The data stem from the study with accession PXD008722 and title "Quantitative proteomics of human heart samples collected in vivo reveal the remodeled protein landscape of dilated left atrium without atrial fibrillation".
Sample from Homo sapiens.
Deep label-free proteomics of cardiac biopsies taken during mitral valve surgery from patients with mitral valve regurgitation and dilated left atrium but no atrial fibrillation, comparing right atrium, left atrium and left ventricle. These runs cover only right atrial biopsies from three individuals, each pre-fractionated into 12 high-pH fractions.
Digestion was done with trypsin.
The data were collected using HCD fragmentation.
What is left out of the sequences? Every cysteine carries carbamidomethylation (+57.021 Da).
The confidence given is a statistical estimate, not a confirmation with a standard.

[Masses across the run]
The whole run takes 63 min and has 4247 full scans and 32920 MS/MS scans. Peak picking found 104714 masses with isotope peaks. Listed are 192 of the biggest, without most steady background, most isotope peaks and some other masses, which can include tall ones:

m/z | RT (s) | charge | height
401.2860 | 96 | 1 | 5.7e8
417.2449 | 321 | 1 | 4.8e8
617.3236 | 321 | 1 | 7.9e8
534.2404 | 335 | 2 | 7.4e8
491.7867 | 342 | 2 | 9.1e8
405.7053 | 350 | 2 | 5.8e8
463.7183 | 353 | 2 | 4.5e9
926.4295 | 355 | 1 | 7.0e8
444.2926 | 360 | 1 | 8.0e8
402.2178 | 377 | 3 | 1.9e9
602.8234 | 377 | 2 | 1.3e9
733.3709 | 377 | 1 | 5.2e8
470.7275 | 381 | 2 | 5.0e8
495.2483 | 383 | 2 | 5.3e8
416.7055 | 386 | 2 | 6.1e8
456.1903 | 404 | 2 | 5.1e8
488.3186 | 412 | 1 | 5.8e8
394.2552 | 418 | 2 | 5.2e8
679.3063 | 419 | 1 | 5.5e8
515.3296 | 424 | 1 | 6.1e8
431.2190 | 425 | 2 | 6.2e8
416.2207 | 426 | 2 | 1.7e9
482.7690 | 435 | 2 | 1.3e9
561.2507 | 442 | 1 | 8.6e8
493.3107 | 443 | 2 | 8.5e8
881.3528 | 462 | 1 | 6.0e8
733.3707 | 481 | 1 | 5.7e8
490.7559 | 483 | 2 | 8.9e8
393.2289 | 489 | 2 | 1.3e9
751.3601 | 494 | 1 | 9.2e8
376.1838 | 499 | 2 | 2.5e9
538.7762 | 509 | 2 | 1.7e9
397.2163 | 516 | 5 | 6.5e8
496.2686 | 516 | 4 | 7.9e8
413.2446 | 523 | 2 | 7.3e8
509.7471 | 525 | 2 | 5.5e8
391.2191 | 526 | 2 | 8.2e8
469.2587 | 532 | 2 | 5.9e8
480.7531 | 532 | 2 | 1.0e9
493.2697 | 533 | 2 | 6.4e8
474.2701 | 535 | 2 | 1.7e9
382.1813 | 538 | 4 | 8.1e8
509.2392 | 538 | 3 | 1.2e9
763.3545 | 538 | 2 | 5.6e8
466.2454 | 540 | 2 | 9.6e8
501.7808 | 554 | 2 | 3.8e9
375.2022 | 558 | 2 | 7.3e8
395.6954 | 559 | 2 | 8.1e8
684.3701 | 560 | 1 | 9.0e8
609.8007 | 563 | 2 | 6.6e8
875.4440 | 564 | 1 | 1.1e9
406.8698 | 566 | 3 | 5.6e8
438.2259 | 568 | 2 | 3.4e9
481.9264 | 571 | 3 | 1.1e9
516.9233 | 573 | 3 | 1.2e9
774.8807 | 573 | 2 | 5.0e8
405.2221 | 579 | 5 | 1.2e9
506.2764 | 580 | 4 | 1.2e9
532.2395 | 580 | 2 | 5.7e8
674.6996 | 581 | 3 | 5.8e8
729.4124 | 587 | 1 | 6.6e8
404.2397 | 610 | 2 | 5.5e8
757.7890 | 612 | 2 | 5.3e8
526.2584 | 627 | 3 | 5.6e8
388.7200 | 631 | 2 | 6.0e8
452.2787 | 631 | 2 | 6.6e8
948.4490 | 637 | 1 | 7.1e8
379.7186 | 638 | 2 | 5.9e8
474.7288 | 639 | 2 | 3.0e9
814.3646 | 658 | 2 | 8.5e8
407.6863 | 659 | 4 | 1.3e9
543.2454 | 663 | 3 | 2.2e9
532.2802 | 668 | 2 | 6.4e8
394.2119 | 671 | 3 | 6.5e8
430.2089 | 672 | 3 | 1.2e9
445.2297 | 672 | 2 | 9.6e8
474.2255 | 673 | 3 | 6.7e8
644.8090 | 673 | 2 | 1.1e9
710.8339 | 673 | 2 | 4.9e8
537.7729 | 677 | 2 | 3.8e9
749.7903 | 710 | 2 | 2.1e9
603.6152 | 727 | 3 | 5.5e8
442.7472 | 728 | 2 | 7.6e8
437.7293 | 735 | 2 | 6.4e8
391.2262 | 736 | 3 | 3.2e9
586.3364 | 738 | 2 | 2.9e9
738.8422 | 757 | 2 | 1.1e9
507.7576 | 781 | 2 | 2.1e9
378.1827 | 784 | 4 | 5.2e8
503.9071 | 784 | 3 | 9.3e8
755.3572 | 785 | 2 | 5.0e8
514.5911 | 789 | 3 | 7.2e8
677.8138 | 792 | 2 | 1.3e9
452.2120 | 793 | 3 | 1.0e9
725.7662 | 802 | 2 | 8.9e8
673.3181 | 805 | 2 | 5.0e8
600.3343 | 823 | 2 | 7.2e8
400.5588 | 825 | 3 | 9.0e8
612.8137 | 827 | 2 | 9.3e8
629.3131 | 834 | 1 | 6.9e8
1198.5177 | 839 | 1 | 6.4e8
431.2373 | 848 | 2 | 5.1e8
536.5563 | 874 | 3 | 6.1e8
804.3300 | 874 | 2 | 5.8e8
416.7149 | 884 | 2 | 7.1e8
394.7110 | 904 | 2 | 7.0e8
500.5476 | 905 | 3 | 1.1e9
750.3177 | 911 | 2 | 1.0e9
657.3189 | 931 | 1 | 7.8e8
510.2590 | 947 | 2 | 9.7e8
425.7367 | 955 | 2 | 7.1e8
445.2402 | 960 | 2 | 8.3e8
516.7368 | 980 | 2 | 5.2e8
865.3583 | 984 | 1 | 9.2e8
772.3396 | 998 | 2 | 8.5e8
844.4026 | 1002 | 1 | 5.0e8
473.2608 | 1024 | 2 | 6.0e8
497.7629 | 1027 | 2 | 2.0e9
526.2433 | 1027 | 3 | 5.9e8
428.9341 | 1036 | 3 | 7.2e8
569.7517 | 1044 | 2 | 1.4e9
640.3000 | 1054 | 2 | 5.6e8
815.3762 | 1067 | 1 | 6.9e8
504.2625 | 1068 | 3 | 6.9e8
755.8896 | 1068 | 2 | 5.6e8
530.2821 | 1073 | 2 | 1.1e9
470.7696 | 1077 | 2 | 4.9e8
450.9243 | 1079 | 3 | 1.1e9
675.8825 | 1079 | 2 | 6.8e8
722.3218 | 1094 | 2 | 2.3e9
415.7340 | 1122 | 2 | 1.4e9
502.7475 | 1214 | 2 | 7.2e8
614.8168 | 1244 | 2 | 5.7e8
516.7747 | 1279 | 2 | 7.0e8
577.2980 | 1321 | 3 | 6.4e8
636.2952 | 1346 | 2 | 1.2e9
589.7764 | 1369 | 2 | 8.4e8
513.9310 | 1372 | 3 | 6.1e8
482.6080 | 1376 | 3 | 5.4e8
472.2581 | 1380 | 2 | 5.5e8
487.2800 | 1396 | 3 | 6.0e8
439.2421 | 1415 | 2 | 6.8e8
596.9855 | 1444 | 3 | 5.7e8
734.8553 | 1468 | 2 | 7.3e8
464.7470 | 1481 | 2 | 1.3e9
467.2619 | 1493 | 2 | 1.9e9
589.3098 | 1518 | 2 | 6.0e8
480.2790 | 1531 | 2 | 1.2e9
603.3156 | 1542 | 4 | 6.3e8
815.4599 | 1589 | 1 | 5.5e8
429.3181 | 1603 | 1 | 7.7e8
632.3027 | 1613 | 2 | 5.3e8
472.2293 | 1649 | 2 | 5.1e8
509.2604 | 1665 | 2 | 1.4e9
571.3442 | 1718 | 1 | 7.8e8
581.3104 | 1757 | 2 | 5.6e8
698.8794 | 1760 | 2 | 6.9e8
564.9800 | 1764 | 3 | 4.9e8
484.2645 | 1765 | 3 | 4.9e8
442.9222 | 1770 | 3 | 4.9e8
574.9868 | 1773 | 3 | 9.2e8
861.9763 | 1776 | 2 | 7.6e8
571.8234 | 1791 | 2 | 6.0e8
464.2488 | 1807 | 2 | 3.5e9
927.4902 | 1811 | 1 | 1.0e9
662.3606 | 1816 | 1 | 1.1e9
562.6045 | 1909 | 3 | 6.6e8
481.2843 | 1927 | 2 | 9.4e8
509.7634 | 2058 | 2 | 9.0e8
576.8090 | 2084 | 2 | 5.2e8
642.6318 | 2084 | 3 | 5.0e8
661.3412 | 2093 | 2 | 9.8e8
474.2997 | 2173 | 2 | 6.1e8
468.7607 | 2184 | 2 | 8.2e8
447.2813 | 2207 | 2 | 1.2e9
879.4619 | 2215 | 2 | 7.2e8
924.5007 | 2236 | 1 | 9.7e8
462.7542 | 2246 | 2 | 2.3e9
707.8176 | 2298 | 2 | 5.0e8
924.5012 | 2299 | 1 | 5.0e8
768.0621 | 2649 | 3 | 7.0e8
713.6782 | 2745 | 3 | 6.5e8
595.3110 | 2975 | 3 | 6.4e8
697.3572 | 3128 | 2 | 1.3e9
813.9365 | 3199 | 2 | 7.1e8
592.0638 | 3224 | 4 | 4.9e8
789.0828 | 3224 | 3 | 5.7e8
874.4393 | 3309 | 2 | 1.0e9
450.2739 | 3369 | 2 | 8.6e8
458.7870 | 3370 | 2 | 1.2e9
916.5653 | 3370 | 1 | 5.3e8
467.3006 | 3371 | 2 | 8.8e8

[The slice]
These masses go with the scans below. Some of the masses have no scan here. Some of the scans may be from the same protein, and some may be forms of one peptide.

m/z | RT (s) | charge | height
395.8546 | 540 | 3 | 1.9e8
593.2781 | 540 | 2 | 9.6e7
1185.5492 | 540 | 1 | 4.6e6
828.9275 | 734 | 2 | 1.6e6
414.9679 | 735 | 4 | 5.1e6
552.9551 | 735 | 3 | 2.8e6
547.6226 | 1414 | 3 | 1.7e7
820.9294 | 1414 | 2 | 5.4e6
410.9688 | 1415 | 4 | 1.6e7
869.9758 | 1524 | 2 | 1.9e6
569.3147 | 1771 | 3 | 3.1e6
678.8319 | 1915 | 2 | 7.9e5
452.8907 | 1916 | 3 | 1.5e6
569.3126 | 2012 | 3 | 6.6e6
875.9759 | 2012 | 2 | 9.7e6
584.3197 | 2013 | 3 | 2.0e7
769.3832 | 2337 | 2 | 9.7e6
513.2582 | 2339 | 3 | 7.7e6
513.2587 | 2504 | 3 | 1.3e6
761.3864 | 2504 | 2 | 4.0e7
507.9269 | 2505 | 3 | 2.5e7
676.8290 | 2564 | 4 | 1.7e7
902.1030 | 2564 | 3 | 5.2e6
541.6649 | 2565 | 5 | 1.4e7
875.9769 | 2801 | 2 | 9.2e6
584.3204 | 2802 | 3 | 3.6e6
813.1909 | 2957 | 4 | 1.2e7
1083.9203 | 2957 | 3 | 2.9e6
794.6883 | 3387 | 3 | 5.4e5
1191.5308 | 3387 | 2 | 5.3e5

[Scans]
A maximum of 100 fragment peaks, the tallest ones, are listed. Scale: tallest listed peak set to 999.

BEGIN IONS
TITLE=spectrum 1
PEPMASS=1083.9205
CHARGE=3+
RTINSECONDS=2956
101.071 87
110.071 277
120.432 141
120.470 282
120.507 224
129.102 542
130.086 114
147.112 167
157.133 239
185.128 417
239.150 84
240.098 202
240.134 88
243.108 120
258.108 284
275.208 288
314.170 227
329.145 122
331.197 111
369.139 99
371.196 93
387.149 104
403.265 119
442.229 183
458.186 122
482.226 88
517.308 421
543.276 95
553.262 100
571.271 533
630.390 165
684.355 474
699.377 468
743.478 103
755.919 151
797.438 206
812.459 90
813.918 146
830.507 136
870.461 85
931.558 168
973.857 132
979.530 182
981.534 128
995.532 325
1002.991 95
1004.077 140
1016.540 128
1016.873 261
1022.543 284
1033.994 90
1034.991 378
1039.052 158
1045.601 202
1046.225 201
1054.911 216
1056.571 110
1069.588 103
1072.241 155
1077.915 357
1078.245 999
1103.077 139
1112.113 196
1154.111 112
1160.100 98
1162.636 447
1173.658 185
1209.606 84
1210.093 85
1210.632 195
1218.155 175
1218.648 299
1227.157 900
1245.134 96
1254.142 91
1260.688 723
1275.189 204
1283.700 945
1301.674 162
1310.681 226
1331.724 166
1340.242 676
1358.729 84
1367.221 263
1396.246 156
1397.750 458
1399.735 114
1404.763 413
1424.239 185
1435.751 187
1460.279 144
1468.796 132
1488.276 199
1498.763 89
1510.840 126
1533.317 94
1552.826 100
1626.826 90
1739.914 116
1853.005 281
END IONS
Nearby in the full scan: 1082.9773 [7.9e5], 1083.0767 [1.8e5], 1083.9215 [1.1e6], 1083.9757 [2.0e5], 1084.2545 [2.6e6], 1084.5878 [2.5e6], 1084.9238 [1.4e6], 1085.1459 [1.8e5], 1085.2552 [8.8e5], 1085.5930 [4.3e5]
Assigned peaks: {"imm Q": 101.071, "imm H": 110.071, "y1-H2O": 129.102, "y1-NH3": 130.086, "y1": 147.112, "a2": 157.133, "b2": 185.128, "internal EQ-H2O": 240.098, "internal QN": 243.108, "internal EQ": 258.108, "y2": 275.208, "b3": 314.170, "internal AEQ": 329.145, "internal EQE-H2O": 369.139, "internal EQE": 387.149, "y3": 403.265, "b4": 442.229, "internal AEQE": 458.186, "y4": 517.308, "a5": 543.276, "b5-H2O": 553.262, "b5": 571.271, "y5": 630.390, "b6": 684.355, "y12++": 699.377, "y6": 743.478, "y13++": 755.919, "b7": 797.438, "y14++": 812.459, "b14++": 813.918, "y7": 830.507, "b15++": 870.461, "y8": 931.558, "y25+++": 979.530, "b17++": 995.532, "y17++": 1004.077, "y26+++": 1022.543, "b18++": 1039.052, "y9": 1045.601, "y27+++": 1046.225, "precursor-H2O+++": 1077.915, "precursor-NH3+++": 1078.245, "b19++": 1103.077, "y19++": 1112.113, "b20++": 1160.100, "y20++": 1162.636, "y10": 1173.658, "b21++": 1210.632, "y21-H2O++": 1218.155, "y21-NH3++": 1218.648, "y21++": 1227.157, "b22-H2O++": 1245.134, "b22++": 1254.142, "y11": 1260.688, "y22-NH3++": 1275.189, "y22++": 1283.700, "b23-H2O++": 1301.674, "b23++": 1310.681, "y23-NH3++": 1331.724, "y23++": 1340.242, "b24++": 1367.221, "y24-NH3++": 1396.246, "y12": 1397.750, "y24++": 1404.763, "b25++": 1424.239, "y25-NH3++": 1460.279, "y25++": 1468.796, "b26++": 1488.276, "b13": 1498.763, "y13": 1510.840, "y26++": 1533.317, "b14": 1626.826, "b15": 1739.914, "b16": 1853.005}
Suggested sequence: LAEQELIETSERVQLLHSQNTSLINQKK - confident, 99%
Source protein: Myosin-6 (MYH6, P13533) (or a close relative)

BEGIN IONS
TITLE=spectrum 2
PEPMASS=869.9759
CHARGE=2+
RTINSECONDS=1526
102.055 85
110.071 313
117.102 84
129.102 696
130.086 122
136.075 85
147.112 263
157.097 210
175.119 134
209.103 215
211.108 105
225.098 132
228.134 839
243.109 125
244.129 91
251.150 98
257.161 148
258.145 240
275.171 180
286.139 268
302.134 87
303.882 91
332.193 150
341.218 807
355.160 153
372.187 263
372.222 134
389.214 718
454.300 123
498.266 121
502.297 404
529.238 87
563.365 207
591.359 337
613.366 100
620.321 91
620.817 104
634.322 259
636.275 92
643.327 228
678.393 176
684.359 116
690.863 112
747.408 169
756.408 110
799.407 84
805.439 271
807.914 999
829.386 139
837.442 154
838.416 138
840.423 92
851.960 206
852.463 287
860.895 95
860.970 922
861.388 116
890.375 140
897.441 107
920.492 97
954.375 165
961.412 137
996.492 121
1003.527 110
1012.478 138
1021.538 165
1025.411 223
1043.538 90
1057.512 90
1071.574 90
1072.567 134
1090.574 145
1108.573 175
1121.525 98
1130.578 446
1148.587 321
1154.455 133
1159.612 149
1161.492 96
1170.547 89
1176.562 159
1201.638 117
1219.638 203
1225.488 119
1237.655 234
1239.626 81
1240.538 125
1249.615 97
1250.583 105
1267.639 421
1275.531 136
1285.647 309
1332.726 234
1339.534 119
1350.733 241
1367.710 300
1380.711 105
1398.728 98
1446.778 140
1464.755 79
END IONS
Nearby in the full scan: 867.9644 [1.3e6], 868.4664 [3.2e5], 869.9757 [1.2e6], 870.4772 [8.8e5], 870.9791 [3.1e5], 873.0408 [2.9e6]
Assigned peaks: no ion series assigned
Suggested sequence: not identified

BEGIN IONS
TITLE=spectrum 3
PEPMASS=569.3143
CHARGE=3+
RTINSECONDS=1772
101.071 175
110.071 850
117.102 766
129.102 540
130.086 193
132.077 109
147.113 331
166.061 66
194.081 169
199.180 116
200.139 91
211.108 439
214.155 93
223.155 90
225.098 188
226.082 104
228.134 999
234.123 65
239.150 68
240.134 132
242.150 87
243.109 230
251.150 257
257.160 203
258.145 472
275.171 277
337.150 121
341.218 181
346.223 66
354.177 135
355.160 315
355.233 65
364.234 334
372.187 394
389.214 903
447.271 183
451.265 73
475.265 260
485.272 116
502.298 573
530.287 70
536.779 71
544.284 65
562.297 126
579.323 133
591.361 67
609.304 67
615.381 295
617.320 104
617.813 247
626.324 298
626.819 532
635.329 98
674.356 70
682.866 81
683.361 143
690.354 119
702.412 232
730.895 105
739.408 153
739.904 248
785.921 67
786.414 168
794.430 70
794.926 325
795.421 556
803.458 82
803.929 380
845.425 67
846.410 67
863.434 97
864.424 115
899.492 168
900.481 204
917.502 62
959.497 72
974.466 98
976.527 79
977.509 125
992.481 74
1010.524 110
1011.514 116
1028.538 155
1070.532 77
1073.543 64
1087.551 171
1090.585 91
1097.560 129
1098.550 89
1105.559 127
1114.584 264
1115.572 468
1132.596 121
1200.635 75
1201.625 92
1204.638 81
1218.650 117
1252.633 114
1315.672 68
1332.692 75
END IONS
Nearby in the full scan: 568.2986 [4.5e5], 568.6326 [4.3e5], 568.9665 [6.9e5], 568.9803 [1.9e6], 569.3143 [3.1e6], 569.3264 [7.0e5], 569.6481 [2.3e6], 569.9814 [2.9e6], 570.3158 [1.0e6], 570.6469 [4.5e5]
Assigned peaks: no ion series assigned
Suggested sequence: not identified

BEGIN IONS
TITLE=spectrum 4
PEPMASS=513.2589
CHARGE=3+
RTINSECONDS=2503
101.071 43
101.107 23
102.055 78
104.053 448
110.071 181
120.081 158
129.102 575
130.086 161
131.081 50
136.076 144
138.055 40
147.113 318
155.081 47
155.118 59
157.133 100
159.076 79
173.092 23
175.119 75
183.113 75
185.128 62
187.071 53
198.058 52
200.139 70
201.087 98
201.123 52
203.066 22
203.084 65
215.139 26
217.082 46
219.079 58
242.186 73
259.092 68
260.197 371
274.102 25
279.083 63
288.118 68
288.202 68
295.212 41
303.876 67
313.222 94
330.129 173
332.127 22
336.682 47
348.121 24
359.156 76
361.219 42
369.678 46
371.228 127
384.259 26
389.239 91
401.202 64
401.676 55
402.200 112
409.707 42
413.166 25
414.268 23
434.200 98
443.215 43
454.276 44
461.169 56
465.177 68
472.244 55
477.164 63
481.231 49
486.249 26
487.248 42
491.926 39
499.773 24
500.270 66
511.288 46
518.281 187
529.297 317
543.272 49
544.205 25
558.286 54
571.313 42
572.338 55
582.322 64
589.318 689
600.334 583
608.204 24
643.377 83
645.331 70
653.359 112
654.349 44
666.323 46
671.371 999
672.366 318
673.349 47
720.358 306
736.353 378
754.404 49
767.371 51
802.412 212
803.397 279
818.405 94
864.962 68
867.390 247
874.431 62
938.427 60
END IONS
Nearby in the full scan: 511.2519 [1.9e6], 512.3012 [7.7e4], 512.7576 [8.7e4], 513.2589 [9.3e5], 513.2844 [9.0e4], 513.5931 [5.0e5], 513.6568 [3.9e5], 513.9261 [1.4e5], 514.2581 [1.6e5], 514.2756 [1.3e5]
Assigned peaks: {"a1": 101.107, "imm E": 102.055, "imm M": 104.053, "y1-H2O": 129.102, "y1-NH3": 130.086, "y1": 147.113, "internal AI-CO": 157.133, "internal DA-CO": 159.076, "internal AE-CO": 173.092, "b2-NH3": 183.113, "internal AI": 185.128, "internal DA": 187.071, "b2": 200.139, "internal AE": 201.087, "internal AM": 203.084, "internal IT": 215.139, "internal TD": 217.082, "internal M[Oxidation]A": 219.079, "y2-H2O": 242.186, "internal EE": 259.092, "y2": 260.197, "internal MM[Oxidation]": 279.083, "internal TDA": 288.118, "b3-H2O": 295.212, "b3": 313.222, "internal AEE": 330.129, "internal M[Oxidation]AE": 348.121, "internal TDAA": 359.156, "y3-H2O": 371.228, "y3": 389.239, "internal AITD": 401.202, "y7-CH4SO++": 402.200, "b4": 414.268, "y7++": 434.200, "internal AEEL": 443.215, "internal M[Oxidation]AEE": 477.164, "precursor-CH4SO+++": 491.926, "y4-H2O": 500.270, "b5-H2O": 511.288, "y4": 518.281, "b5": 529.297, "y5-H2O": 571.313, "a6": 572.338, "b6-H2O": 582.322, "y5": 589.318, "b6": 600.334, "a7": 643.377, "b7-H2O": 653.359, "b7-NH3": 654.349, "b7": 671.371, "y6": 736.353, "b8": 802.412, "y7-CH4SO": 803.397, "y7": 867.390, "y8-CH4SO": 874.431, "y8": 938.427}
Suggested sequence: KAITDAAMM[Oxidation]AEELK - possible, 55%; KAITDAAM[Oxidation]MAEELK - possible, 45%
Source protein: Myosin-6 (MYH6, P13533) (or a close relative)

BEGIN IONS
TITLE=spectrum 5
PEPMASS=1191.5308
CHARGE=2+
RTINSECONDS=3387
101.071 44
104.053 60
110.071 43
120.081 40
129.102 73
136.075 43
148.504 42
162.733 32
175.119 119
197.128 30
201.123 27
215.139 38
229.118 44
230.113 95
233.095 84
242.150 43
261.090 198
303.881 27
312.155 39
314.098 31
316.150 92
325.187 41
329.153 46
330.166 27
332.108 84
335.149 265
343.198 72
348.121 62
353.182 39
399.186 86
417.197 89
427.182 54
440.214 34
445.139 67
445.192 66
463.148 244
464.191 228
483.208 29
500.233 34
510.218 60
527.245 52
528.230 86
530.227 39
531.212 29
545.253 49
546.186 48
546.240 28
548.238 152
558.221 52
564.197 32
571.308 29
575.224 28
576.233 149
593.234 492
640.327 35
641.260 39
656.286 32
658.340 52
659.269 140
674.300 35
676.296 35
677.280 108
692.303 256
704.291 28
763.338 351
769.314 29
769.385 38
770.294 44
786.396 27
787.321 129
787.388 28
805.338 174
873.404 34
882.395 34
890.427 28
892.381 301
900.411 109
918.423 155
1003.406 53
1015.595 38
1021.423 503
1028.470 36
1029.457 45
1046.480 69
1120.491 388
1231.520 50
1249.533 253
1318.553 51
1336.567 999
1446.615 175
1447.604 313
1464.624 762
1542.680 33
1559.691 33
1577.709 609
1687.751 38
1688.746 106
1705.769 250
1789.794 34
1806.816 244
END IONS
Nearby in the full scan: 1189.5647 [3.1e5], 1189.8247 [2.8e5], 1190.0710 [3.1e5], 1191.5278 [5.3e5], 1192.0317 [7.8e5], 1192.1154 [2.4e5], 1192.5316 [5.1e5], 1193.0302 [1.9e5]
Assigned peaks: {"imm Q": 101.071, "imm M": 104.053, "y1": 175.119, "internal LT-H2O": 197.128, "internal DL-CO": 201.123, "internal LT": 215.139, "internal DL": 229.118, "internal TQ": 230.113, "a2": 233.095, "internal QL": 242.150, "b2": 261.090, "internal DLT-H2O": 312.155, "internal ESD-H2O": 314.098, "internal SDL": 316.150, "internal LTQ-H2O": 325.187, "internal DLT": 330.166, "internal ESD": 332.108, "y2": 335.149, "internal LTQ": 343.198, "b3": 348.121, "internal SDLT": 417.197, "b4-H2O": 445.139, "internal ESDL": 445.192, "b4": 463.148, "y3": 464.191, "a5": 548.238, "b5-H2O": 558.221, "y4-H2O": 575.224, "b5": 576.233, "y4": 593.234, "b6-H2O": 659.269, "b6": 677.280, "y5": 692.303, "y6": 763.338, "b7-H2O": 787.321, "b7": 805.338, "a8": 890.427, "y7": 892.381, "b8-H2O": 900.411, "b8": 918.423, "y8-H2O": 1003.406, "y8": 1021.423, "b9-H2O": 1028.470, "b9-NH3": 1029.457, "b9": 1046.480, "y9": 1120.491, "y10-H2O": 1231.520, "y10": 1249.533, "y11-H2O": 1318.553, "y11": 1336.567, "y12-H2O": 1446.615, "y12-NH3": 1447.604, "y12": 1464.624, "y13-H2O": 1559.691, "y13": 1577.709, "y14-H2O": 1687.751, "y14-NH3": 1688.746, "y14": 1705.769, "y15": 1806.816}
Suggested sequence: MESDLTQLQSEVEEAVQ[Deamidated]ECR - confident, 99%
Source protein: Myosin-6 (MYH6, P13533)

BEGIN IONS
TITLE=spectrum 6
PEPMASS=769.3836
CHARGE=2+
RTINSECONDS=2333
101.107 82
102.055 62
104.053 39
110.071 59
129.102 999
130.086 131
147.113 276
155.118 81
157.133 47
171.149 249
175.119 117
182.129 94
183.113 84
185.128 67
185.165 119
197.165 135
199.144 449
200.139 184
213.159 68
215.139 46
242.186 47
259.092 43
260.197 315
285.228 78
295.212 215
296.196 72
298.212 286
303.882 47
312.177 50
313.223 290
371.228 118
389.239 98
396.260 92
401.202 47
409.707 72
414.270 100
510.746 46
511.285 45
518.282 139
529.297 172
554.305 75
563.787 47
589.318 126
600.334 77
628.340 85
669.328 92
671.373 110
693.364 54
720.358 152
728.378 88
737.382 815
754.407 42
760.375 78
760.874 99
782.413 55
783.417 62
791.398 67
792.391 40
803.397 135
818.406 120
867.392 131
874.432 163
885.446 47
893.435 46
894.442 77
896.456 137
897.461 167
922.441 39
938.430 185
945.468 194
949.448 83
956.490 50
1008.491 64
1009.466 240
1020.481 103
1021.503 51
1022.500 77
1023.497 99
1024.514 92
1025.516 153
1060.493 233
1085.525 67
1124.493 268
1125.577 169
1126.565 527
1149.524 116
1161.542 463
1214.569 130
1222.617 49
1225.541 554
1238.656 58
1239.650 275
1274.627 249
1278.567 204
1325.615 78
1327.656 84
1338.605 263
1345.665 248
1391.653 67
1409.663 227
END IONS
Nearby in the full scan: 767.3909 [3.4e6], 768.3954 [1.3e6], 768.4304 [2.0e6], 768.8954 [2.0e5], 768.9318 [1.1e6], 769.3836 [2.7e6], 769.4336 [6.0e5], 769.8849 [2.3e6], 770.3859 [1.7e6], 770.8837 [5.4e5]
Assigned peaks: {"a1": 101.107, "imm E": 102.055, "imm M": 104.053, "y1-H2O": 129.102, "y1-NH3": 130.086, "y1": 147.113, "internal AI-CO": 157.133, "b2-H2O": 182.129, "b2-NH3": 183.113, "internal AI": 185.128, "b2": 200.139, "internal IT": 215.139, "y2-H2O": 242.186, "internal EE": 259.092, "y2": 260.197, "a3": 285.228, "b3-H2O": 295.212, "b3-NH3": 296.196, "b3": 313.223, "y3-H2O": 371.228, "y3": 389.239, "b4-H2O": 396.260, "internal AITD": 401.202, "b8++": 409.707, "b4": 414.270, "b10++": 510.746, "b5-H2O": 511.285, "y4": 518.282, "b5": 529.297, "y5": 589.318, "b6": 600.334, "b7": 671.373, "y6": 720.358, "precursor-CH4SO++": 737.382, "b8-CH4SO": 754.407, "precursor-H2O++": 760.375, "precursor-NH3++": 760.874, "y7-CH4SO": 803.397, "b8": 818.406, "y7": 867.392, "y8-CH4SO": 874.432, "b9-CH4SO": 885.446, "y8": 938.430, "y9-CH4SO": 945.468, "b9": 949.448, "b10-CH4SO": 956.490, "y9": 1009.466, "b10": 1020.481, "y10-CH4SO": 1060.493, "b11-CH4SO": 1085.525, "y10": 1124.493, "b11": 1149.524, "y11-CH4SO": 1161.542, "b12-CH4SO": 1214.569, "y11": 1225.541, "y12-CH4SO": 1274.627, "b12": 1278.567, "b13-CH4SO": 1327.656, "y13-CH4SO": 1345.665, "b13": 1391.653, "y13": 1409.663}
Suggested sequence: KAITDAAM[Oxidation]MAEELK - confident, 99%
Source protein: Myosin-6 (MYH6, P13533) (or a close relative)
Further peaks fit a co-eluting peptide: VVVITQNIDELHR (2+, m/z 768.43): y1 175.119, b2 199.144, b3 298.212, y2 312.177, y4 554.305, y5 669.328, y6 782.413, y7 896.456, y8 1024.514

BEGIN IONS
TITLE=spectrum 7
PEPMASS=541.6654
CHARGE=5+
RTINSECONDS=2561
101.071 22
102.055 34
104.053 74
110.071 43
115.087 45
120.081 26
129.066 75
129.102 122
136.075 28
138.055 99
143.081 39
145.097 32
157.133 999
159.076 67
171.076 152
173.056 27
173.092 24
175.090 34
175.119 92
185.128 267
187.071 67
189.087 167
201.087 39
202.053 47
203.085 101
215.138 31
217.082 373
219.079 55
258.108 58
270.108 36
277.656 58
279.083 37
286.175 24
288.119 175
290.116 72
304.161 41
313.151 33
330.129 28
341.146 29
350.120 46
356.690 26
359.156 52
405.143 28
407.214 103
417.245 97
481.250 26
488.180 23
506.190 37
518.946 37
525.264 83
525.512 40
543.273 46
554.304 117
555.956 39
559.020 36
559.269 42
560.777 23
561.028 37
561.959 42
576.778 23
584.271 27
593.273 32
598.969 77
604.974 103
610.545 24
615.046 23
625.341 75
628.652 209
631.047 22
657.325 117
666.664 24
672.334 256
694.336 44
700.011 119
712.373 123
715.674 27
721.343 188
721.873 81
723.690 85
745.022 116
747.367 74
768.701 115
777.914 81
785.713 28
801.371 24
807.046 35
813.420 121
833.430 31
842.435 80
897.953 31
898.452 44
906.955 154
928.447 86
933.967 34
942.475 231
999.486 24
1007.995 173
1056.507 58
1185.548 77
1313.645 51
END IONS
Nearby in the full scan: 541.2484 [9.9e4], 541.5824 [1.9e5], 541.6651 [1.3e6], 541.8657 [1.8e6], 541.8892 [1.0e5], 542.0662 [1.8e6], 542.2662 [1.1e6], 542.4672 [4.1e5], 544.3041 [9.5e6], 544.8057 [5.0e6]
Assigned peaks: {"imm Q": 101.071, "imm E": 102.055, "imm M": 104.053, "imm H": 110.071, "internal AA-CO": 115.087, "internal AA": 143.081, "a2": 157.133, "internal SA": 159.076, "internal TS-H2O": 171.076, "internal AE-CO": 173.092, "internal MA-CO": 175.090, "y1": 175.119, "b2": 185.128, "internal DA": 187.071, "internal TS": 189.087, "internal AE": 201.087, "internal MA": 203.085, "internal IT": 215.138, "internal TD": 217.082, "internal AM[Oxidation]": 219.079, "internal EQ": 258.108, "internal TDA-H2O": 270.108, "y4++": 277.656, "internal M[Oxidation]M": 279.083, "b3": 286.175, "internal TDA": 288.119, "internal AAM[Oxidation]": 290.116, "y2": 304.161, "internal AEE": 330.129, "internal AM[Oxidation]M": 350.120, "y6++": 356.690, "internal TDAA": 359.156, "internal DAAM[Oxidation]": 405.143, "y7++": 407.214, "y3": 417.245, "y12+++": 481.250, "y13+++": 518.946, "b6-H2O": 525.264, "b6": 543.273, "y4": 554.304, "y14+++": 561.959, "y10-H2O++": 584.271, "y10++": 593.273, "y15+++": 604.974, "y5": 625.341, "y16+++": 628.652, "y11++": 657.325, "y17+++": 672.334, "y6": 712.373, "y18+++": 721.343, "y19+++": 745.022, "y20+++": 768.701, "y13++": 777.914, "y21+++": 807.046, "y7": 813.420, "y14-H2O++": 833.430, "y14++": 842.435, "y15-H2O++": 897.953, "y15-H2O++ iso1": 898.452, "y15++": 906.955, "y8": 928.447, "y16-NH3++": 933.967, "y16++": 942.475, "y17-NH3++": 999.486, "y17++": 1007.995, "y9": 1056.507, "y10": 1185.548, "y11": 1313.645}
Suggested sequence: AITDAAM[Oxidation]MAEELKKEQDTSAHLER - probable, 90%; AITDAAMM[Oxidation]AEELKKEQDTSAHLER - unlikely, 5%
Source protein: Myosin-6 (MYH6, P13533) (or a close relative)

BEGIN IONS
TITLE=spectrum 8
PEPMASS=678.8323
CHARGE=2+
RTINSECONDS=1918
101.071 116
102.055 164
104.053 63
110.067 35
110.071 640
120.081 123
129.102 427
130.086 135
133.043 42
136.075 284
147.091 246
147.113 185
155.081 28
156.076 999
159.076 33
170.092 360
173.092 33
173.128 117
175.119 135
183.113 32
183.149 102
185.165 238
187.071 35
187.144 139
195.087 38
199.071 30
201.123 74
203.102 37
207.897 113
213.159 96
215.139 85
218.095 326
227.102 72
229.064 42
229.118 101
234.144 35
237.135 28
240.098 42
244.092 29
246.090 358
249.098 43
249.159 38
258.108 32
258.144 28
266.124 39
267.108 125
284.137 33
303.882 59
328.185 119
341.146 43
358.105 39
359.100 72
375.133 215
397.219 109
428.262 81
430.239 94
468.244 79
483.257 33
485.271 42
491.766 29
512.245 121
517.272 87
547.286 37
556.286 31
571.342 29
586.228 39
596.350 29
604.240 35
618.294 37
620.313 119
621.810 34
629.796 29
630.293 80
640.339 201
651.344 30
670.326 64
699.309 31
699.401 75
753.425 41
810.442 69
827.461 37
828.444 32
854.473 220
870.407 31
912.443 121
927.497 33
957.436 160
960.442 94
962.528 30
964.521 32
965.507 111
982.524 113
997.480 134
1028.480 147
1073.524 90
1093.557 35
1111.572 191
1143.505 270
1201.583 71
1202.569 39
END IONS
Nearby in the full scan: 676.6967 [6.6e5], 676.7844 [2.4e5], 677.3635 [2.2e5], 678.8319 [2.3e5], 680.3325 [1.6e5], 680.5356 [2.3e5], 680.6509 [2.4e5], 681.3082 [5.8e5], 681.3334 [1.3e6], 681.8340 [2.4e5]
Assigned peaks: {"imm Q": 101.071, "imm E": 102.055, "imm M": 104.053, "imm H": 110.071, "y1": 156.076, "internal TI-CO": 187.144, "internal DL-CO": 201.123, "internal TI": 215.139, "a2": 218.095, "b2-NH3": 229.064, "internal DL": 229.118, "internal EQ-H2O": 240.098, "b2": 246.090, "internal EQ": 258.108, "y2-H2O": 266.124, "y2-NH3": 267.108, "y2": 284.137, "b3-NH3": 358.105, "b3": 375.133, "y3": 397.219, "y8-NH3++": 483.257, "internal KDLQ": 485.271, "y8++": 491.766, "y4": 512.245, "y9-H2O++": 547.286, "y9++": 556.286, "b5-H2O": 586.228, "b5": 604.240, "y10++": 621.810, "y5": 640.339, "precursor-NH3++": 670.326, "b6-H2O": 699.309, "y6": 753.425, "y7": 854.473, "b8": 960.442, "y8-H2O": 964.521, "y8-NH3": 965.507, "y8": 982.524, "b9": 1073.524, "y9-H2O": 1093.557, "y9": 1111.572, "b10": 1201.583}
Suggested sequence: NMEQTIKDLQH - confident, 99%
Source protein: Myosin-6 (MYH6, P13533) (or a close relative)

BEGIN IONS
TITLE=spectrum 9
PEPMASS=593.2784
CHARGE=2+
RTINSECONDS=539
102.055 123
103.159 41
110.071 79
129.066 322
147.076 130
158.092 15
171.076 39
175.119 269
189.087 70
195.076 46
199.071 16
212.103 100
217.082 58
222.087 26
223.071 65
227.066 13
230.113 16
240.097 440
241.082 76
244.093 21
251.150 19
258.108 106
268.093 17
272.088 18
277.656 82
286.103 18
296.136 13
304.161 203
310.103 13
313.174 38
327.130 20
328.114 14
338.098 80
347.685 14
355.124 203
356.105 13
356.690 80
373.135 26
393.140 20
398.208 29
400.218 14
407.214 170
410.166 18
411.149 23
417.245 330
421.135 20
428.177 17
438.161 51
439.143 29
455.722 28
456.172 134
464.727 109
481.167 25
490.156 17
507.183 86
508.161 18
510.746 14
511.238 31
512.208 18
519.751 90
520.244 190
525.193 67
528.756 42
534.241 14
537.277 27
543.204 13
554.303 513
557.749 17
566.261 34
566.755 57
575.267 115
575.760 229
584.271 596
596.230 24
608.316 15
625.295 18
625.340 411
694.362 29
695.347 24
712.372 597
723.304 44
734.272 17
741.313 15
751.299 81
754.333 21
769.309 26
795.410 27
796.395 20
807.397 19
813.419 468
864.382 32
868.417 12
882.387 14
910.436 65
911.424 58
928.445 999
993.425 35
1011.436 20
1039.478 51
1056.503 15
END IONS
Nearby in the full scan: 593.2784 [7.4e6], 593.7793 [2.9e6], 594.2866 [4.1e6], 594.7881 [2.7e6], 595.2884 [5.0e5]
Compared with scan 7, this peptide measures about 1518.75 Da lighter. Shared peaks include scan 7's y4, y5, y6, y6++, y7, y7++, y8 and y9.
Assigned peaks: {"a1": 102.055, "imm H": 110.071, "y1-NH3": 158.092, "internal TS-H2O": 171.076, "y1": 175.119, "internal TS": 189.087, "internal DT-H2O": 199.071, "internal DT": 217.082, "a2": 230.113, "b2-H2O": 240.097, "b2-NH3": 241.082, "internal QD": 244.093, "internal HL": 251.150, "b2": 258.108, "internal SAH": 296.136, "y2": 304.161, "y5++": 313.174, "y6-H2O++": 347.685, "b3-H2O": 355.124, "b3-NH3": 356.105, "y6++": 356.690, "b3": 373.135, "y7-H2O++": 398.208, "y3-NH3": 400.218, "y7++": 407.214, "y3": 417.245, "y8-H2O++": 455.722, "b4-H2O": 456.172, "y8++": 464.727, "y9-H2O++": 519.751, "y9-NH3++": 520.244, "y9++": 528.756, "y4-NH3": 537.277, "b5-H2O": 543.204, "y4": 554.303, "precursor-H2O++": 584.271, "y5-NH3": 608.316, "y5": 625.340, "y6-H2O": 694.362, "y6-NH3": 695.347, "y6": 712.372, "a7": 741.313, "b7-H2O": 751.299, "b7": 769.309, "y7-H2O": 795.410, "y7-NH3": 796.395, "y7": 813.419, "b8-H2O": 864.382, "b8": 882.387, "y8-H2O": 910.436, "y8-NH3": 911.424, "y8": 928.445, "b9-H2O": 993.425, "b9": 1011.436, "y9-NH3": 1039.478, "y9": 1056.503}
Suggested sequence: EQDTSAHLER - confident, 99%
Source protein: Myosin-6 (MYH6, P13533) (or a close relative)

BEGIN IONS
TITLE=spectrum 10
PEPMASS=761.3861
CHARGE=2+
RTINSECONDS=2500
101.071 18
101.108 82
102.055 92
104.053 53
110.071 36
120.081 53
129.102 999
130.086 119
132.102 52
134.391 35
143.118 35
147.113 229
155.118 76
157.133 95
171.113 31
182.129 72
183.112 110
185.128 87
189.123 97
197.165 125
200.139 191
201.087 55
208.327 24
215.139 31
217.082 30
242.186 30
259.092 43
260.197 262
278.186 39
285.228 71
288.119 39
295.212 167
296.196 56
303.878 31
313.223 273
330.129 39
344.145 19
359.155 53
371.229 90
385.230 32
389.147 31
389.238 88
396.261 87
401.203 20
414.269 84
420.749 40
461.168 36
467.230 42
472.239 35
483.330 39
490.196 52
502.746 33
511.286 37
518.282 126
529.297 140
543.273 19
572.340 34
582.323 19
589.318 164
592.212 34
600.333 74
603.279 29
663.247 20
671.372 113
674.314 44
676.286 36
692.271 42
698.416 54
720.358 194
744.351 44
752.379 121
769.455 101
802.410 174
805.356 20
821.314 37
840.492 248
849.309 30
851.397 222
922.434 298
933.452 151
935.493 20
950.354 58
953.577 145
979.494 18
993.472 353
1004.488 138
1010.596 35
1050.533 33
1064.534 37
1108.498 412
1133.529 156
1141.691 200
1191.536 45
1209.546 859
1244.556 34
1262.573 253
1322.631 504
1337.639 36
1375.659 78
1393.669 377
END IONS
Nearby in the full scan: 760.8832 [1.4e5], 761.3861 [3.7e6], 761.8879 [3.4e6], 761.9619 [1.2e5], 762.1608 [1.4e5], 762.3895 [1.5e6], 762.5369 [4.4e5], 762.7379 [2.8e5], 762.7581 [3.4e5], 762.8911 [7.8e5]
Compared with scan 6, the neutral mass is about 15.99 Da lighter. Recurring here: scan 6's b6, b7, y1, y2, y3, y4, y5 and y6. Moved by the same mass, divided by the ion's charge: that scan's b8 to 802.410, b9 to 933.452, b10 to 1004.488, b10++ to 502.746, b11 to 1133.529.
Assigned peaks: {"a1": 101.108, "imm E": 102.055, "imm M": 104.053, "y1-H2O": 129.102, "y1-NH3": 130.086, "y1": 147.113, "internal AI-CO": 157.133, "b2-H2O": 182.129, "b2-NH3": 183.112, "internal AI": 185.128, "b2": 200.139, "internal AE": 201.087, "internal IT": 215.139, "internal TD": 217.082, "y2-H2O": 242.186, "internal EE": 259.092, "y2": 260.197, "a3": 285.228, "internal TDA": 288.119, "b3-H2O": 295.212, "b3-NH3": 296.196, "b3": 313.223, "internal AEE": 330.129, "internal TDAA": 359.155, "y3-H2O": 371.229, "internal DAAM": 389.147, "y3": 389.238, "b4-H2O": 396.261, "internal AITD": 401.203, "b4": 414.269, "internal MAEE": 461.168, "b9++": 467.230, "b10++": 502.746, "b5-H2O": 511.286, "y4": 518.282, "b5": 529.297, "a6": 572.340, "b6-H2O": 582.323, "y5": 589.318, "b6": 600.333, "b7": 671.372, "y6": 720.358, "precursor-H2O++": 752.379, "b8": 802.410, "y7": 851.397, "y8": 922.434, "b9": 933.452, "y9": 993.472, "b10": 1004.488, "y10": 1108.498, "b11": 1133.529, "y11-H2O": 1191.536, "y11": 1209.546, "b12-H2O": 1244.556, "b12": 1262.573, "y12": 1322.631, "b13": 1375.659, "y13": 1393.669}
Suggested sequence: KAITDAAMMAEELK - confident, 99%
Source protein: Myosin-6 (MYH6, P13533) (or a close relative)

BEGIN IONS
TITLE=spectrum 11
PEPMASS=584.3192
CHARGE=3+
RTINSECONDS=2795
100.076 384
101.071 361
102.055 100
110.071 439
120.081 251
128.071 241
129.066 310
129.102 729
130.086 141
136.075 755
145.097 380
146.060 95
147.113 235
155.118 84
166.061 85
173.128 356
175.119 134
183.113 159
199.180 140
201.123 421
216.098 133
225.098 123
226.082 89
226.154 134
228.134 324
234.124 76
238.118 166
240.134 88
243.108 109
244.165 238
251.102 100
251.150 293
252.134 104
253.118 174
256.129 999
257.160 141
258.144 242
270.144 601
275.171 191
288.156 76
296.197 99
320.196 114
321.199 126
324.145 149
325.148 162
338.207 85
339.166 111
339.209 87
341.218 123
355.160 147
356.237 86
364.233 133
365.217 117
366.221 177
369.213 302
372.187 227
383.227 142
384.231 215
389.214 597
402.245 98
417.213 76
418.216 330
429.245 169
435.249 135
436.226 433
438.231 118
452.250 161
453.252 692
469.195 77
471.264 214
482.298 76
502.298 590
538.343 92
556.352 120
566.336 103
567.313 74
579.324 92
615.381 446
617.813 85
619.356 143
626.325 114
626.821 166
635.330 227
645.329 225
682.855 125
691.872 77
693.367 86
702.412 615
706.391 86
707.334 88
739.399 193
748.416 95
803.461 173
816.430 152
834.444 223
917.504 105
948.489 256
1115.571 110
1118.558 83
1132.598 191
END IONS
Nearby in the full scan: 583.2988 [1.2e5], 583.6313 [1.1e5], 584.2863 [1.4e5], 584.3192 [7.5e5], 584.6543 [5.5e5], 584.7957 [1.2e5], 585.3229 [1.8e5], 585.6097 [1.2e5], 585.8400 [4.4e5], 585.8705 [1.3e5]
Assigned peaks: {"a1": 100.076, "imm Q": 101.071, "imm H": 110.071, "b1": 128.071, "y1-H2O": 129.102, "y1-NH3": 130.086, "y1": 147.113, "internal SL-CO": 173.128, "internal SL-H2O": 183.113, "internal SL": 201.123, "internal SQ": 216.098, "internal HS": 225.098, "a2": 228.134, "b2-H2O": 238.118, "internal QN": 243.108, "internal LH": 251.150, "b2": 256.129, "y2-H2O": 257.160, "y2-NH3": 258.144, "y2": 275.171, "a3": 341.218, "internal LLH": 364.233, "b3": 369.213, "y3-NH3": 372.187, "y3": 389.214, "b4": 482.298, "y4": 502.298, "y5": 615.381, "b5": 619.356, "y11-H2O++": 626.325, "y11-NH3++": 626.821, "y11++": 635.330, "y12++": 691.872, "y6": 702.412, "b6": 706.391, "y13++": 748.416, "y7": 803.461, "b7-H2O": 816.430, "b7": 834.444, "y8": 917.504, "b8": 948.489, "y10-NH3": 1115.571, "b10-H2O": 1118.558, "y10": 1132.598}
Suggested sequence: [Formyl]-VQLLHSQNTSLINQK - probable, 85%
Source protein: Myosin-6 (MYH6, P13533) (or a close relative)

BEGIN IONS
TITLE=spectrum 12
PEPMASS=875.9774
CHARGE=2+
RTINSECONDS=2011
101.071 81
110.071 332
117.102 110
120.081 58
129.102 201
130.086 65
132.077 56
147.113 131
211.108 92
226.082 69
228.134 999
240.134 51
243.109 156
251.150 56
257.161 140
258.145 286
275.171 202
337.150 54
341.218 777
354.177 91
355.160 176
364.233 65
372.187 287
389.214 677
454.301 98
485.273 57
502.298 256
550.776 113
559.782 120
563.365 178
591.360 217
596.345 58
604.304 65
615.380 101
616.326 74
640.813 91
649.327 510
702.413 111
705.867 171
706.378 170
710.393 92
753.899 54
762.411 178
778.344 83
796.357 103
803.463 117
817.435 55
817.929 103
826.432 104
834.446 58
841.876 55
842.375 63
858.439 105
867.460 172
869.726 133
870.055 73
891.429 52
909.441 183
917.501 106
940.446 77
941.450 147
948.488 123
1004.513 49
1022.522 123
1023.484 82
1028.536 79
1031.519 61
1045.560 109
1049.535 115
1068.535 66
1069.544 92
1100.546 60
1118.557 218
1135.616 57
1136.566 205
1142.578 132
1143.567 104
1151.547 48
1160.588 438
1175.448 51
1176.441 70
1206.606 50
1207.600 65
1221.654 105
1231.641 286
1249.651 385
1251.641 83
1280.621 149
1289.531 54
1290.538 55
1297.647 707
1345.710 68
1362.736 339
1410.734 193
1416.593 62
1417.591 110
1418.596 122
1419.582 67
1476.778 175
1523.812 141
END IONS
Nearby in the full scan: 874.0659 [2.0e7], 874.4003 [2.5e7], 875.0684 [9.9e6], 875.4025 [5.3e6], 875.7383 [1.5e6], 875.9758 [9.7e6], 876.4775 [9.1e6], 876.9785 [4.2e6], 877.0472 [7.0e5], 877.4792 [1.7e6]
The same neutral mass as scan 11, in a different charge state, but 13 min earlier. A modification may sit on another residue here, which would move the fragments between the two sites. Shared peaks include that scan's y1, y2, y3, y4, y5, y6, y7 and y8.
Assigned peaks: {"imm Q": 101.071, "imm H": 110.071, "y1-H2O": 129.102, "y1-NH3": 130.086, "y1": 147.113, "b2-NH3": 211.108, "b2": 228.134, "internal QN": 243.109, "internal LH": 251.150, "y2-H2O": 257.161, "y2-NH3": 258.145, "y2": 275.171, "b3": 341.218, "internal LLH": 364.233, "y3-NH3": 372.187, "y3": 389.214, "b4": 454.301, "y4-NH3": 485.273, "y4": 502.298, "b10-H2O++": 559.782, "a5": 563.365, "b5": 591.360, "y5": 615.380, "b11-H2O++": 616.326, "y11-NH3++": 640.813, "y11++": 649.327, "y6": 702.413, "y12++": 705.867, "y13-NH3++": 753.899, "y13++": 762.411, "y7": 803.463, "y14-NH3++": 817.929, "b7": 834.446, "precursor-NH3++": 867.460, "y8": 917.501, "b8": 948.488, "y9-NH3": 1028.536, "b9-H2O": 1031.519, "y9": 1045.560, "b9": 1049.535, "b10-H2O": 1118.557, "b10": 1136.566, "y10-H2O": 1142.578, "y10-NH3": 1143.567, "y10": 1160.588, "a11": 1221.654, "b11-H2O": 1231.641, "b11": 1249.651, "y11-NH3": 1280.621, "y11": 1297.647, "b12-NH3": 1345.710, "b12": 1362.736, "y12": 1410.734, "b13": 1476.778, "y13": 1523.812}
Suggested sequence: VQLLHS[Formyl]QNTSLINQK - probable, 90%
Source protein: Myosin-6 (MYH6, P13533) (or a close relative)

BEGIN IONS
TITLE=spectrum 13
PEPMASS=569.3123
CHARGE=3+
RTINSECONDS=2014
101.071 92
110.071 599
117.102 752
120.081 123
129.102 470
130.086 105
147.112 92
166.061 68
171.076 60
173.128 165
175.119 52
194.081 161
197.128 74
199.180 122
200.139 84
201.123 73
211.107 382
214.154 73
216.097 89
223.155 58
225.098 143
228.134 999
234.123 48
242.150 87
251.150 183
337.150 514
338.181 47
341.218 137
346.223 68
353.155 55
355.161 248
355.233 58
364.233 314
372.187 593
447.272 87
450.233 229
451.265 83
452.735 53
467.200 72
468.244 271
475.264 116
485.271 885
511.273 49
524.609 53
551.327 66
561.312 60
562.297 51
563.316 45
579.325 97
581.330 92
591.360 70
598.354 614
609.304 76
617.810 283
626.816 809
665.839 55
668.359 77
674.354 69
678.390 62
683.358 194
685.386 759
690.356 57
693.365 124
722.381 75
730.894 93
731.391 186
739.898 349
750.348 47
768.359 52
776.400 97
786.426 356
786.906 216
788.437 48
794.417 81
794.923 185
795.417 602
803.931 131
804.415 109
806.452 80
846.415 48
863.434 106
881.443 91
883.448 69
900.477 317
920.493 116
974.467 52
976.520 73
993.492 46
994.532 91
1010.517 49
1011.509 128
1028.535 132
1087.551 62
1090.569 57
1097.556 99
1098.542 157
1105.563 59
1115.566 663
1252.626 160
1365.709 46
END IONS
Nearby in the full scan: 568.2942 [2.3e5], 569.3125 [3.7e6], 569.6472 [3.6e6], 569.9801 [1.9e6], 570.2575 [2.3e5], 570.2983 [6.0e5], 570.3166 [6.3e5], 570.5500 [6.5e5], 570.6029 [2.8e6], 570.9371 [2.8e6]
Relative to scan 12, this peptide measures about 45.03 Da lighter. The peaks in common include that scan's b2, b3, b5 and y1. Moved by the same mass, divided by the ion's charge: scan 12's y10 to 1115.566, y11 to 1252.626, y11++ to 626.816, y12 to 1365.709, y12++ to 683.358.
Assigned peaks: {"imm Q": 101.071, "imm H": 110.071, "y1-H2O": 129.102, "y1-NH3": 130.086, "y1": 147.112, "internal SL-CO": 173.128, "a2": 200.139, "internal SL": 201.123, "b2-NH3": 211.107, "internal QL-CO": 214.154, "internal SQ": 216.097, "internal LH-CO": 223.155, "internal HS": 225.098, "b2": 228.134, "internal QL": 242.150, "internal LH": 251.150, "internal LHS": 338.181, "b3": 341.218, "internal HSQ": 353.155, "y3-NH3": 355.161, "internal QLL": 355.233, "internal LLH": 364.233, "y3": 372.187, "internal LLHS": 451.265, "internal HSQN": 467.200, "y4-NH3": 468.244, "y4": 485.271, "b9++": 511.273, "y5-NH3": 581.330, "b5": 591.360, "y5": 598.354, "y11-H2O++": 617.810, "y11++": 626.816, "y6-NH3": 668.359, "y12-H2O++": 674.354, "b6": 678.390, "y12++": 683.358, "y6": 685.386, "y13-H2O++": 730.894, "y13-NH3++": 731.391, "y13++": 739.898, "b7-H2O": 788.437, "y14-H2O++": 794.923, "y14-NH3++": 795.417, "y14++": 803.931, "b7": 806.452, "y8-NH3": 883.448, "y8": 900.477, "b8": 920.493, "y9-H2O": 1010.517, "y9-NH3": 1011.509, "y9": 1028.535, "b10-H2O": 1090.569, "y10-H2O": 1097.556, "y10-NH3": 1098.542, "y10": 1115.566, "y11": 1252.626, "y12": 1365.709}
Suggested sequence: VQLLHSQNTSLIN[Ammonia-loss]QK - possible, 55%; VQLLHSQNTSLINQ[Ammonia-loss]K - unlikely, 20%
Source protein: Myosin-6 (MYH6, P13533) (or a close relative), if the peptide is right

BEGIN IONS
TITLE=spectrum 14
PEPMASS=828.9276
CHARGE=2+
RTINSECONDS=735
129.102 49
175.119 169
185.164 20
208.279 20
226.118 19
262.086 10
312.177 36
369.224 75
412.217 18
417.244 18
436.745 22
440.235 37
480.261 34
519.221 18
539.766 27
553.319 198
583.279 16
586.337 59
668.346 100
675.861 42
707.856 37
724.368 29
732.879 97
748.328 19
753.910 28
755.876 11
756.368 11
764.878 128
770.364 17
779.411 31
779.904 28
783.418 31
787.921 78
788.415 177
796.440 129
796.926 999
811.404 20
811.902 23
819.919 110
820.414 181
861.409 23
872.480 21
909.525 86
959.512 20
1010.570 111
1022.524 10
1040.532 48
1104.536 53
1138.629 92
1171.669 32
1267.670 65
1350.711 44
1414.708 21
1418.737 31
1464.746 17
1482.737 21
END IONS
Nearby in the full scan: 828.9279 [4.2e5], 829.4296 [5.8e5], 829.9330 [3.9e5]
Assigned peaks: {"y1": 175.119, "b2-NH3": 226.118, "internal NM[Oxidation]": 262.086, "y2": 312.177, "y3": 440.235, "b4": 519.221, "y4": 553.319, "b5-CH4SO": 583.279, "y5": 668.346, "y11-CH4SO++": 675.861, "y11++": 707.856, "y12-CH4SO++": 732.879, "b6": 748.328, "y12-H2O++": 755.876, "y12-NH3++": 756.368, "y12++": 764.878, "y6-NH3": 779.411, "y6": 796.440, "precursor-CH4SO++": 796.926, "precursor-H2O++": 819.919, "precursor-NH3++": 820.414, "b7": 861.409, "y7": 909.525, "y8": 1010.570, "b9-CH4SO": 1040.532, "b9": 1104.536, "y9": 1138.629, "y10": 1267.670, "y11-CH4SO": 1350.711, "y11": 1414.708, "b12-CH4SO": 1418.737, "y12-CH4SO": 1464.746, "b12": 1482.737}
Suggested sequence: KNM[Oxidation]EQTIKDLQHR - confident, 99%
Source protein: Myosin-6 (MYH6, P13533) (or a close relative)

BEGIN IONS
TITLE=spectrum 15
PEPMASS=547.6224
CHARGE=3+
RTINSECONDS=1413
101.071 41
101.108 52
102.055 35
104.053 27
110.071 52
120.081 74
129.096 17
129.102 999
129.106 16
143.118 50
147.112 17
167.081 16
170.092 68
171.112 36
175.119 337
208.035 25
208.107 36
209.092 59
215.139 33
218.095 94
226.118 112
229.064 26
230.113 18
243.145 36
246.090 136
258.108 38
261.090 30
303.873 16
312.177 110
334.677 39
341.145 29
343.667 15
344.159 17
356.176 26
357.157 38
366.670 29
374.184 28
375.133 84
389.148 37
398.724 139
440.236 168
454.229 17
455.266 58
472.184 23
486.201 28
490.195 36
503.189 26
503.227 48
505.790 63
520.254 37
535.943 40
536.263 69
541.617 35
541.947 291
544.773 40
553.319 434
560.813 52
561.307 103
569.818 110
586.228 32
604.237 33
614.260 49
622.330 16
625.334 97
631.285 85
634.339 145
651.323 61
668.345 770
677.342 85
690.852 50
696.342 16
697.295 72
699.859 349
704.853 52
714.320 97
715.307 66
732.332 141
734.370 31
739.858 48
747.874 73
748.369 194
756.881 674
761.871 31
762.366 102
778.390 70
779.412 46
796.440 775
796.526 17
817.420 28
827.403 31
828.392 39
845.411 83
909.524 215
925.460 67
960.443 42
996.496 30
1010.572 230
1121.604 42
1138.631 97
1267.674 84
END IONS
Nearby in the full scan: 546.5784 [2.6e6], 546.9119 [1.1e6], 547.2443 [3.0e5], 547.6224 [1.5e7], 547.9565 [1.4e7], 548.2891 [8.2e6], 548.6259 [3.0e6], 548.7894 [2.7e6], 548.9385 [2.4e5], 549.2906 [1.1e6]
Against scan 14, this peptide measures about 16.00 Da lighter. Shared peaks include that scan's y3, y4, y5, y6, y7, y8, y9 and y10. Shifted by that mass, divided by the ion's charge: that scan's b4 to 503.227, b6 to 732.332, b7 to 845.411, y11++ to 699.859, y12++ to 756.881.
Assigned peaks: {"imm Q": 101.071, "a1": 101.108, "imm E": 102.055, "imm M": 104.053, "imm H": 110.071, "y1": 175.119, "internal TI": 215.139, "internal NM-CO": 218.095, "b2-NH3": 226.118, "internal QT": 230.113, "b2": 243.145, "internal NM": 246.090, "internal EQ": 258.108, "internal ME": 261.090, "y2": 312.177, "y5++": 334.677, "b3-H2O": 356.176, "b3-NH3": 357.157, "b6++": 366.670, "b3": 374.184, "internal NME": 375.133, "internal MEQ": 389.148, "y6++": 398.724, "y3": 440.236, "y7++": 455.266, "b4-NH3": 486.201, "internal MEQT": 490.195, "internal NMEQ": 503.189, "b4": 503.227, "y8++": 505.790, "b9-NH3++": 536.263, "precursor-H2O+++": 541.617, "precursor-NH3+++": 541.947, "b9++": 544.773, "y4": 553.319, "y9-H2O++": 560.813, "y9-NH3++": 561.307, "y9++": 569.818, "b5-NH3": 614.260, "y10-H2O++": 625.334, "b5": 631.285, "y10++": 634.339, "y5-NH3": 651.323, "y5": 668.345, "y11-H2O++": 690.852, "y11++": 699.859, "b6-H2O": 714.320, "b6-NH3": 715.307, "b6": 732.332, "y12-H2O++": 747.874, "y12-NH3++": 748.369, "y12++": 756.881, "y6-NH3": 779.412, "y6": 796.440, "a7": 817.420, "b7-H2O": 827.403, "b7-NH3": 828.392, "b7": 845.411, "y7": 909.524, "y8": 1010.572, "y9-NH3": 1121.604, "y9": 1138.631, "y10": 1267.674}
Suggested sequence: KNMEQTIKDLQHR - confident, 99%
Source protein: Myosin-6 (MYH6, P13533) (or a close relative)

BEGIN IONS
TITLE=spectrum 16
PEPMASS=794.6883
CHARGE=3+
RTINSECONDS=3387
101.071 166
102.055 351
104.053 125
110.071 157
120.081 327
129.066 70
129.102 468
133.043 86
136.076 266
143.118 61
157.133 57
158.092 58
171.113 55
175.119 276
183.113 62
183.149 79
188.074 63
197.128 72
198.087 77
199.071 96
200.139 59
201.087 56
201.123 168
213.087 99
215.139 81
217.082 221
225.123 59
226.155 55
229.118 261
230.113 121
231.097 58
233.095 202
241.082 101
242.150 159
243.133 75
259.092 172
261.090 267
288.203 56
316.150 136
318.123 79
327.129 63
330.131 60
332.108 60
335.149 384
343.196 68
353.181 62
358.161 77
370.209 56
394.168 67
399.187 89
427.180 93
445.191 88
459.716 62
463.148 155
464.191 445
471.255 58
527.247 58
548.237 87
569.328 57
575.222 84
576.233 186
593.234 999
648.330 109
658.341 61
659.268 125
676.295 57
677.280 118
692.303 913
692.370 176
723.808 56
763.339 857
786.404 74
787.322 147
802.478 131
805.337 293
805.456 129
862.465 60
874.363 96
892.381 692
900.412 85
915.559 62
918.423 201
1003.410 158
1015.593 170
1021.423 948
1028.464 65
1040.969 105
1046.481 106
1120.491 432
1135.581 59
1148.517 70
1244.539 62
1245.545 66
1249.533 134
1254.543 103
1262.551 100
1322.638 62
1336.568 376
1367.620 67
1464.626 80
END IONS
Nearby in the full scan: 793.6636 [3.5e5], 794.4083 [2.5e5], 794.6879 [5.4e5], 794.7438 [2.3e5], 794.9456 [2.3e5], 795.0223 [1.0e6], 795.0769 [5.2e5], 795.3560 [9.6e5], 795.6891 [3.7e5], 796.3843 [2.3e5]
Same neutral mass as scan 5, at another charge and at about the same time. The peaks in common include that scan's y5, y6, y7, y8, y9, y10, y11 and y12.
Assigned peaks: {"imm Q": 101.071, "imm E": 102.055, "imm M": 104.053, "imm C(cam)": 133.043, "internal AV-CO": 143.118, "y1-NH3": 158.092, "internal AV": 171.113, "y1": 175.119, "internal LT-H2O": 197.128, "internal ES-H2O": 199.071, "internal EA": 201.087, "internal DL-CO": 201.123, "internal LT": 215.139, "internal ES": 217.082, "internal DL": 229.118, "internal TQ": 230.113, "internal EE-CO": 231.097, "a2": 233.095, "internal EE-H2O": 241.082, "internal QL": 242.150, "internal EE": 259.092, "b2": 261.090, "internal SDL": 316.150, "y2-NH3": 318.123, "internal EEA": 330.131, "internal ESD": 332.108, "y2": 335.149, "internal LTQ": 343.196, "internal EVE": 358.161, "internal QLQ": 370.209, "internal ESDL": 445.191, "b4": 463.148, "y3": 464.191, "internal TQLQ": 471.255, "a5": 548.237, "y4-H2O": 575.222, "b5": 576.233, "y4": 593.234, "b6-H2O": 659.268, "b6": 677.280, "y5": 692.303, "y12-H2O++": 723.808, "y6": 763.339, "b7-H2O": 787.322, "b7": 805.337, "y7-H2O": 874.363, "y7": 892.381, "b8-H2O": 900.412, "b8": 918.423, "y8-H2O": 1003.410, "y8": 1021.423, "b9-H2O": 1028.464, "b9": 1046.481, "y9": 1120.491, "b11-H2O": 1244.539, "b11-H2O iso1": 1245.545, "y10": 1249.533, "b11": 1262.551, "y11": 1336.568, "y12": 1464.626}
Suggested sequence: MESDLTQLQSEVEEAVQ[Deamidated]ECR - confident, 99%
Source protein: Myosin-6 (MYH6, P13533)

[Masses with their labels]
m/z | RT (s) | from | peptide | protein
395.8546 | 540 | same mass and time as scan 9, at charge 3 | EQDTSAHLER | MYH6 (or a close relative)
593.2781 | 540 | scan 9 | EQDTSAHLER | MYH6 (or a close relative)
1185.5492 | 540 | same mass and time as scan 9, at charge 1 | EQDTSAHLER | MYH6 (or a close relative)
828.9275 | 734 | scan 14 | KNM[Oxidation]EQTIKDLQHR | MYH6 (or a close relative)
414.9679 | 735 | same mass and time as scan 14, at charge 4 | KNM[Oxidation]EQTIKDLQHR | MYH6 (or a close relative)
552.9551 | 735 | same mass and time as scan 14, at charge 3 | KNM[Oxidation]EQTIKDLQHR | MYH6 (or a close relative)
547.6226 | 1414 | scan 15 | KNMEQTIKDLQHR | MYH6 (or a close relative)
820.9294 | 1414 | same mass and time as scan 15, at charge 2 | KNMEQTIKDLQHR | MYH6 (or a close relative)
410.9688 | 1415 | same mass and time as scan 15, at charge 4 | KNMEQTIKDLQHR | MYH6 (or a close relative)
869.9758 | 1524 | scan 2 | unknown | -
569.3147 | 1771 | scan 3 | unknown | -
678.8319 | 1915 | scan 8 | NMEQTIKDLQH | MYH6 (or a close relative)
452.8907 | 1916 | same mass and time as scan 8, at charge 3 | NMEQTIKDLQH | MYH6 (or a close relative)
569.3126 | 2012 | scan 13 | VQLLHSQNTSLIN[Ammonia-loss]QK (uncertain) | MYH6 (or a close relative), if the peptide is right
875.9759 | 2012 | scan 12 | VQLLHS[Formyl]QNTSLINQK | MYH6 (or a close relative)
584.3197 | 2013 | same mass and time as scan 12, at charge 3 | VQLLHS[Formyl]QNTSLINQK | MYH6 (or a close relative)
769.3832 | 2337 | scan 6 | KAITDAAM[Oxidation]MAEELK | MYH6 (or a close relative)
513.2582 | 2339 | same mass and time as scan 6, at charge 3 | KAITDAAM[Oxidation]MAEELK | MYH6 (or a close relative)
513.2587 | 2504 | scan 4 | KAITDAAMM[Oxidation]AEELK (site uncertain) | MYH6 (or a close relative)
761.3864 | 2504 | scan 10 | KAITDAAMMAEELK | MYH6 (or a close relative)
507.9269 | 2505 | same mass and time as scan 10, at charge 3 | KAITDAAMMAEELK | MYH6 (or a close relative)
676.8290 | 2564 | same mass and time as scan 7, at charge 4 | AITDAAM[Oxidation]MAEELKKEQDTSAHLER (site uncertain) | MYH6 (or a close relative)
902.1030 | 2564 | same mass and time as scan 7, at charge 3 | AITDAAM[Oxidation]MAEELKKEQDTSAHLER (site uncertain) | MYH6 (or a close relative)
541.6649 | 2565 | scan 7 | AITDAAM[Oxidation]MAEELKKEQDTSAHLER (site uncertain) | MYH6 (or a close relative)
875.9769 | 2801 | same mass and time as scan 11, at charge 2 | [Formyl]-VQLLHSQNTSLINQK | MYH6 (or a close relative)
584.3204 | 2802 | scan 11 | [Formyl]-VQLLHSQNTSLINQK | MYH6 (or a close relative)
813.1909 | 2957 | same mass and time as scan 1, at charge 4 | LAEQELIETSERVQLLHSQNTSLINQKK | MYH6 (or a close relative)
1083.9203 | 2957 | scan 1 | LAEQELIETSERVQLLHSQNTSLINQKK | MYH6 (or a close relative)
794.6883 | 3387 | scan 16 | MESDLTQLQSEVEEAVQ[Deamidated]ECR | MYH6
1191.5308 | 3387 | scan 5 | MESDLTQLQSEVEEAVQ[Deamidated]ECR | MYH6

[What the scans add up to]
- Scans 1, 4, 5, 6, 7, 8, 9, 10, 11, 12, 14, 15 and 16: 8 peptides of Myosin-6 (MYH6, P13533). These scans cover residues 1703-1730, 1732-1751, 1759-1783 and 1786-1798 of its 1939 residues. 7 of the peptides could also come from a close relative. Scan 13 may belong here too.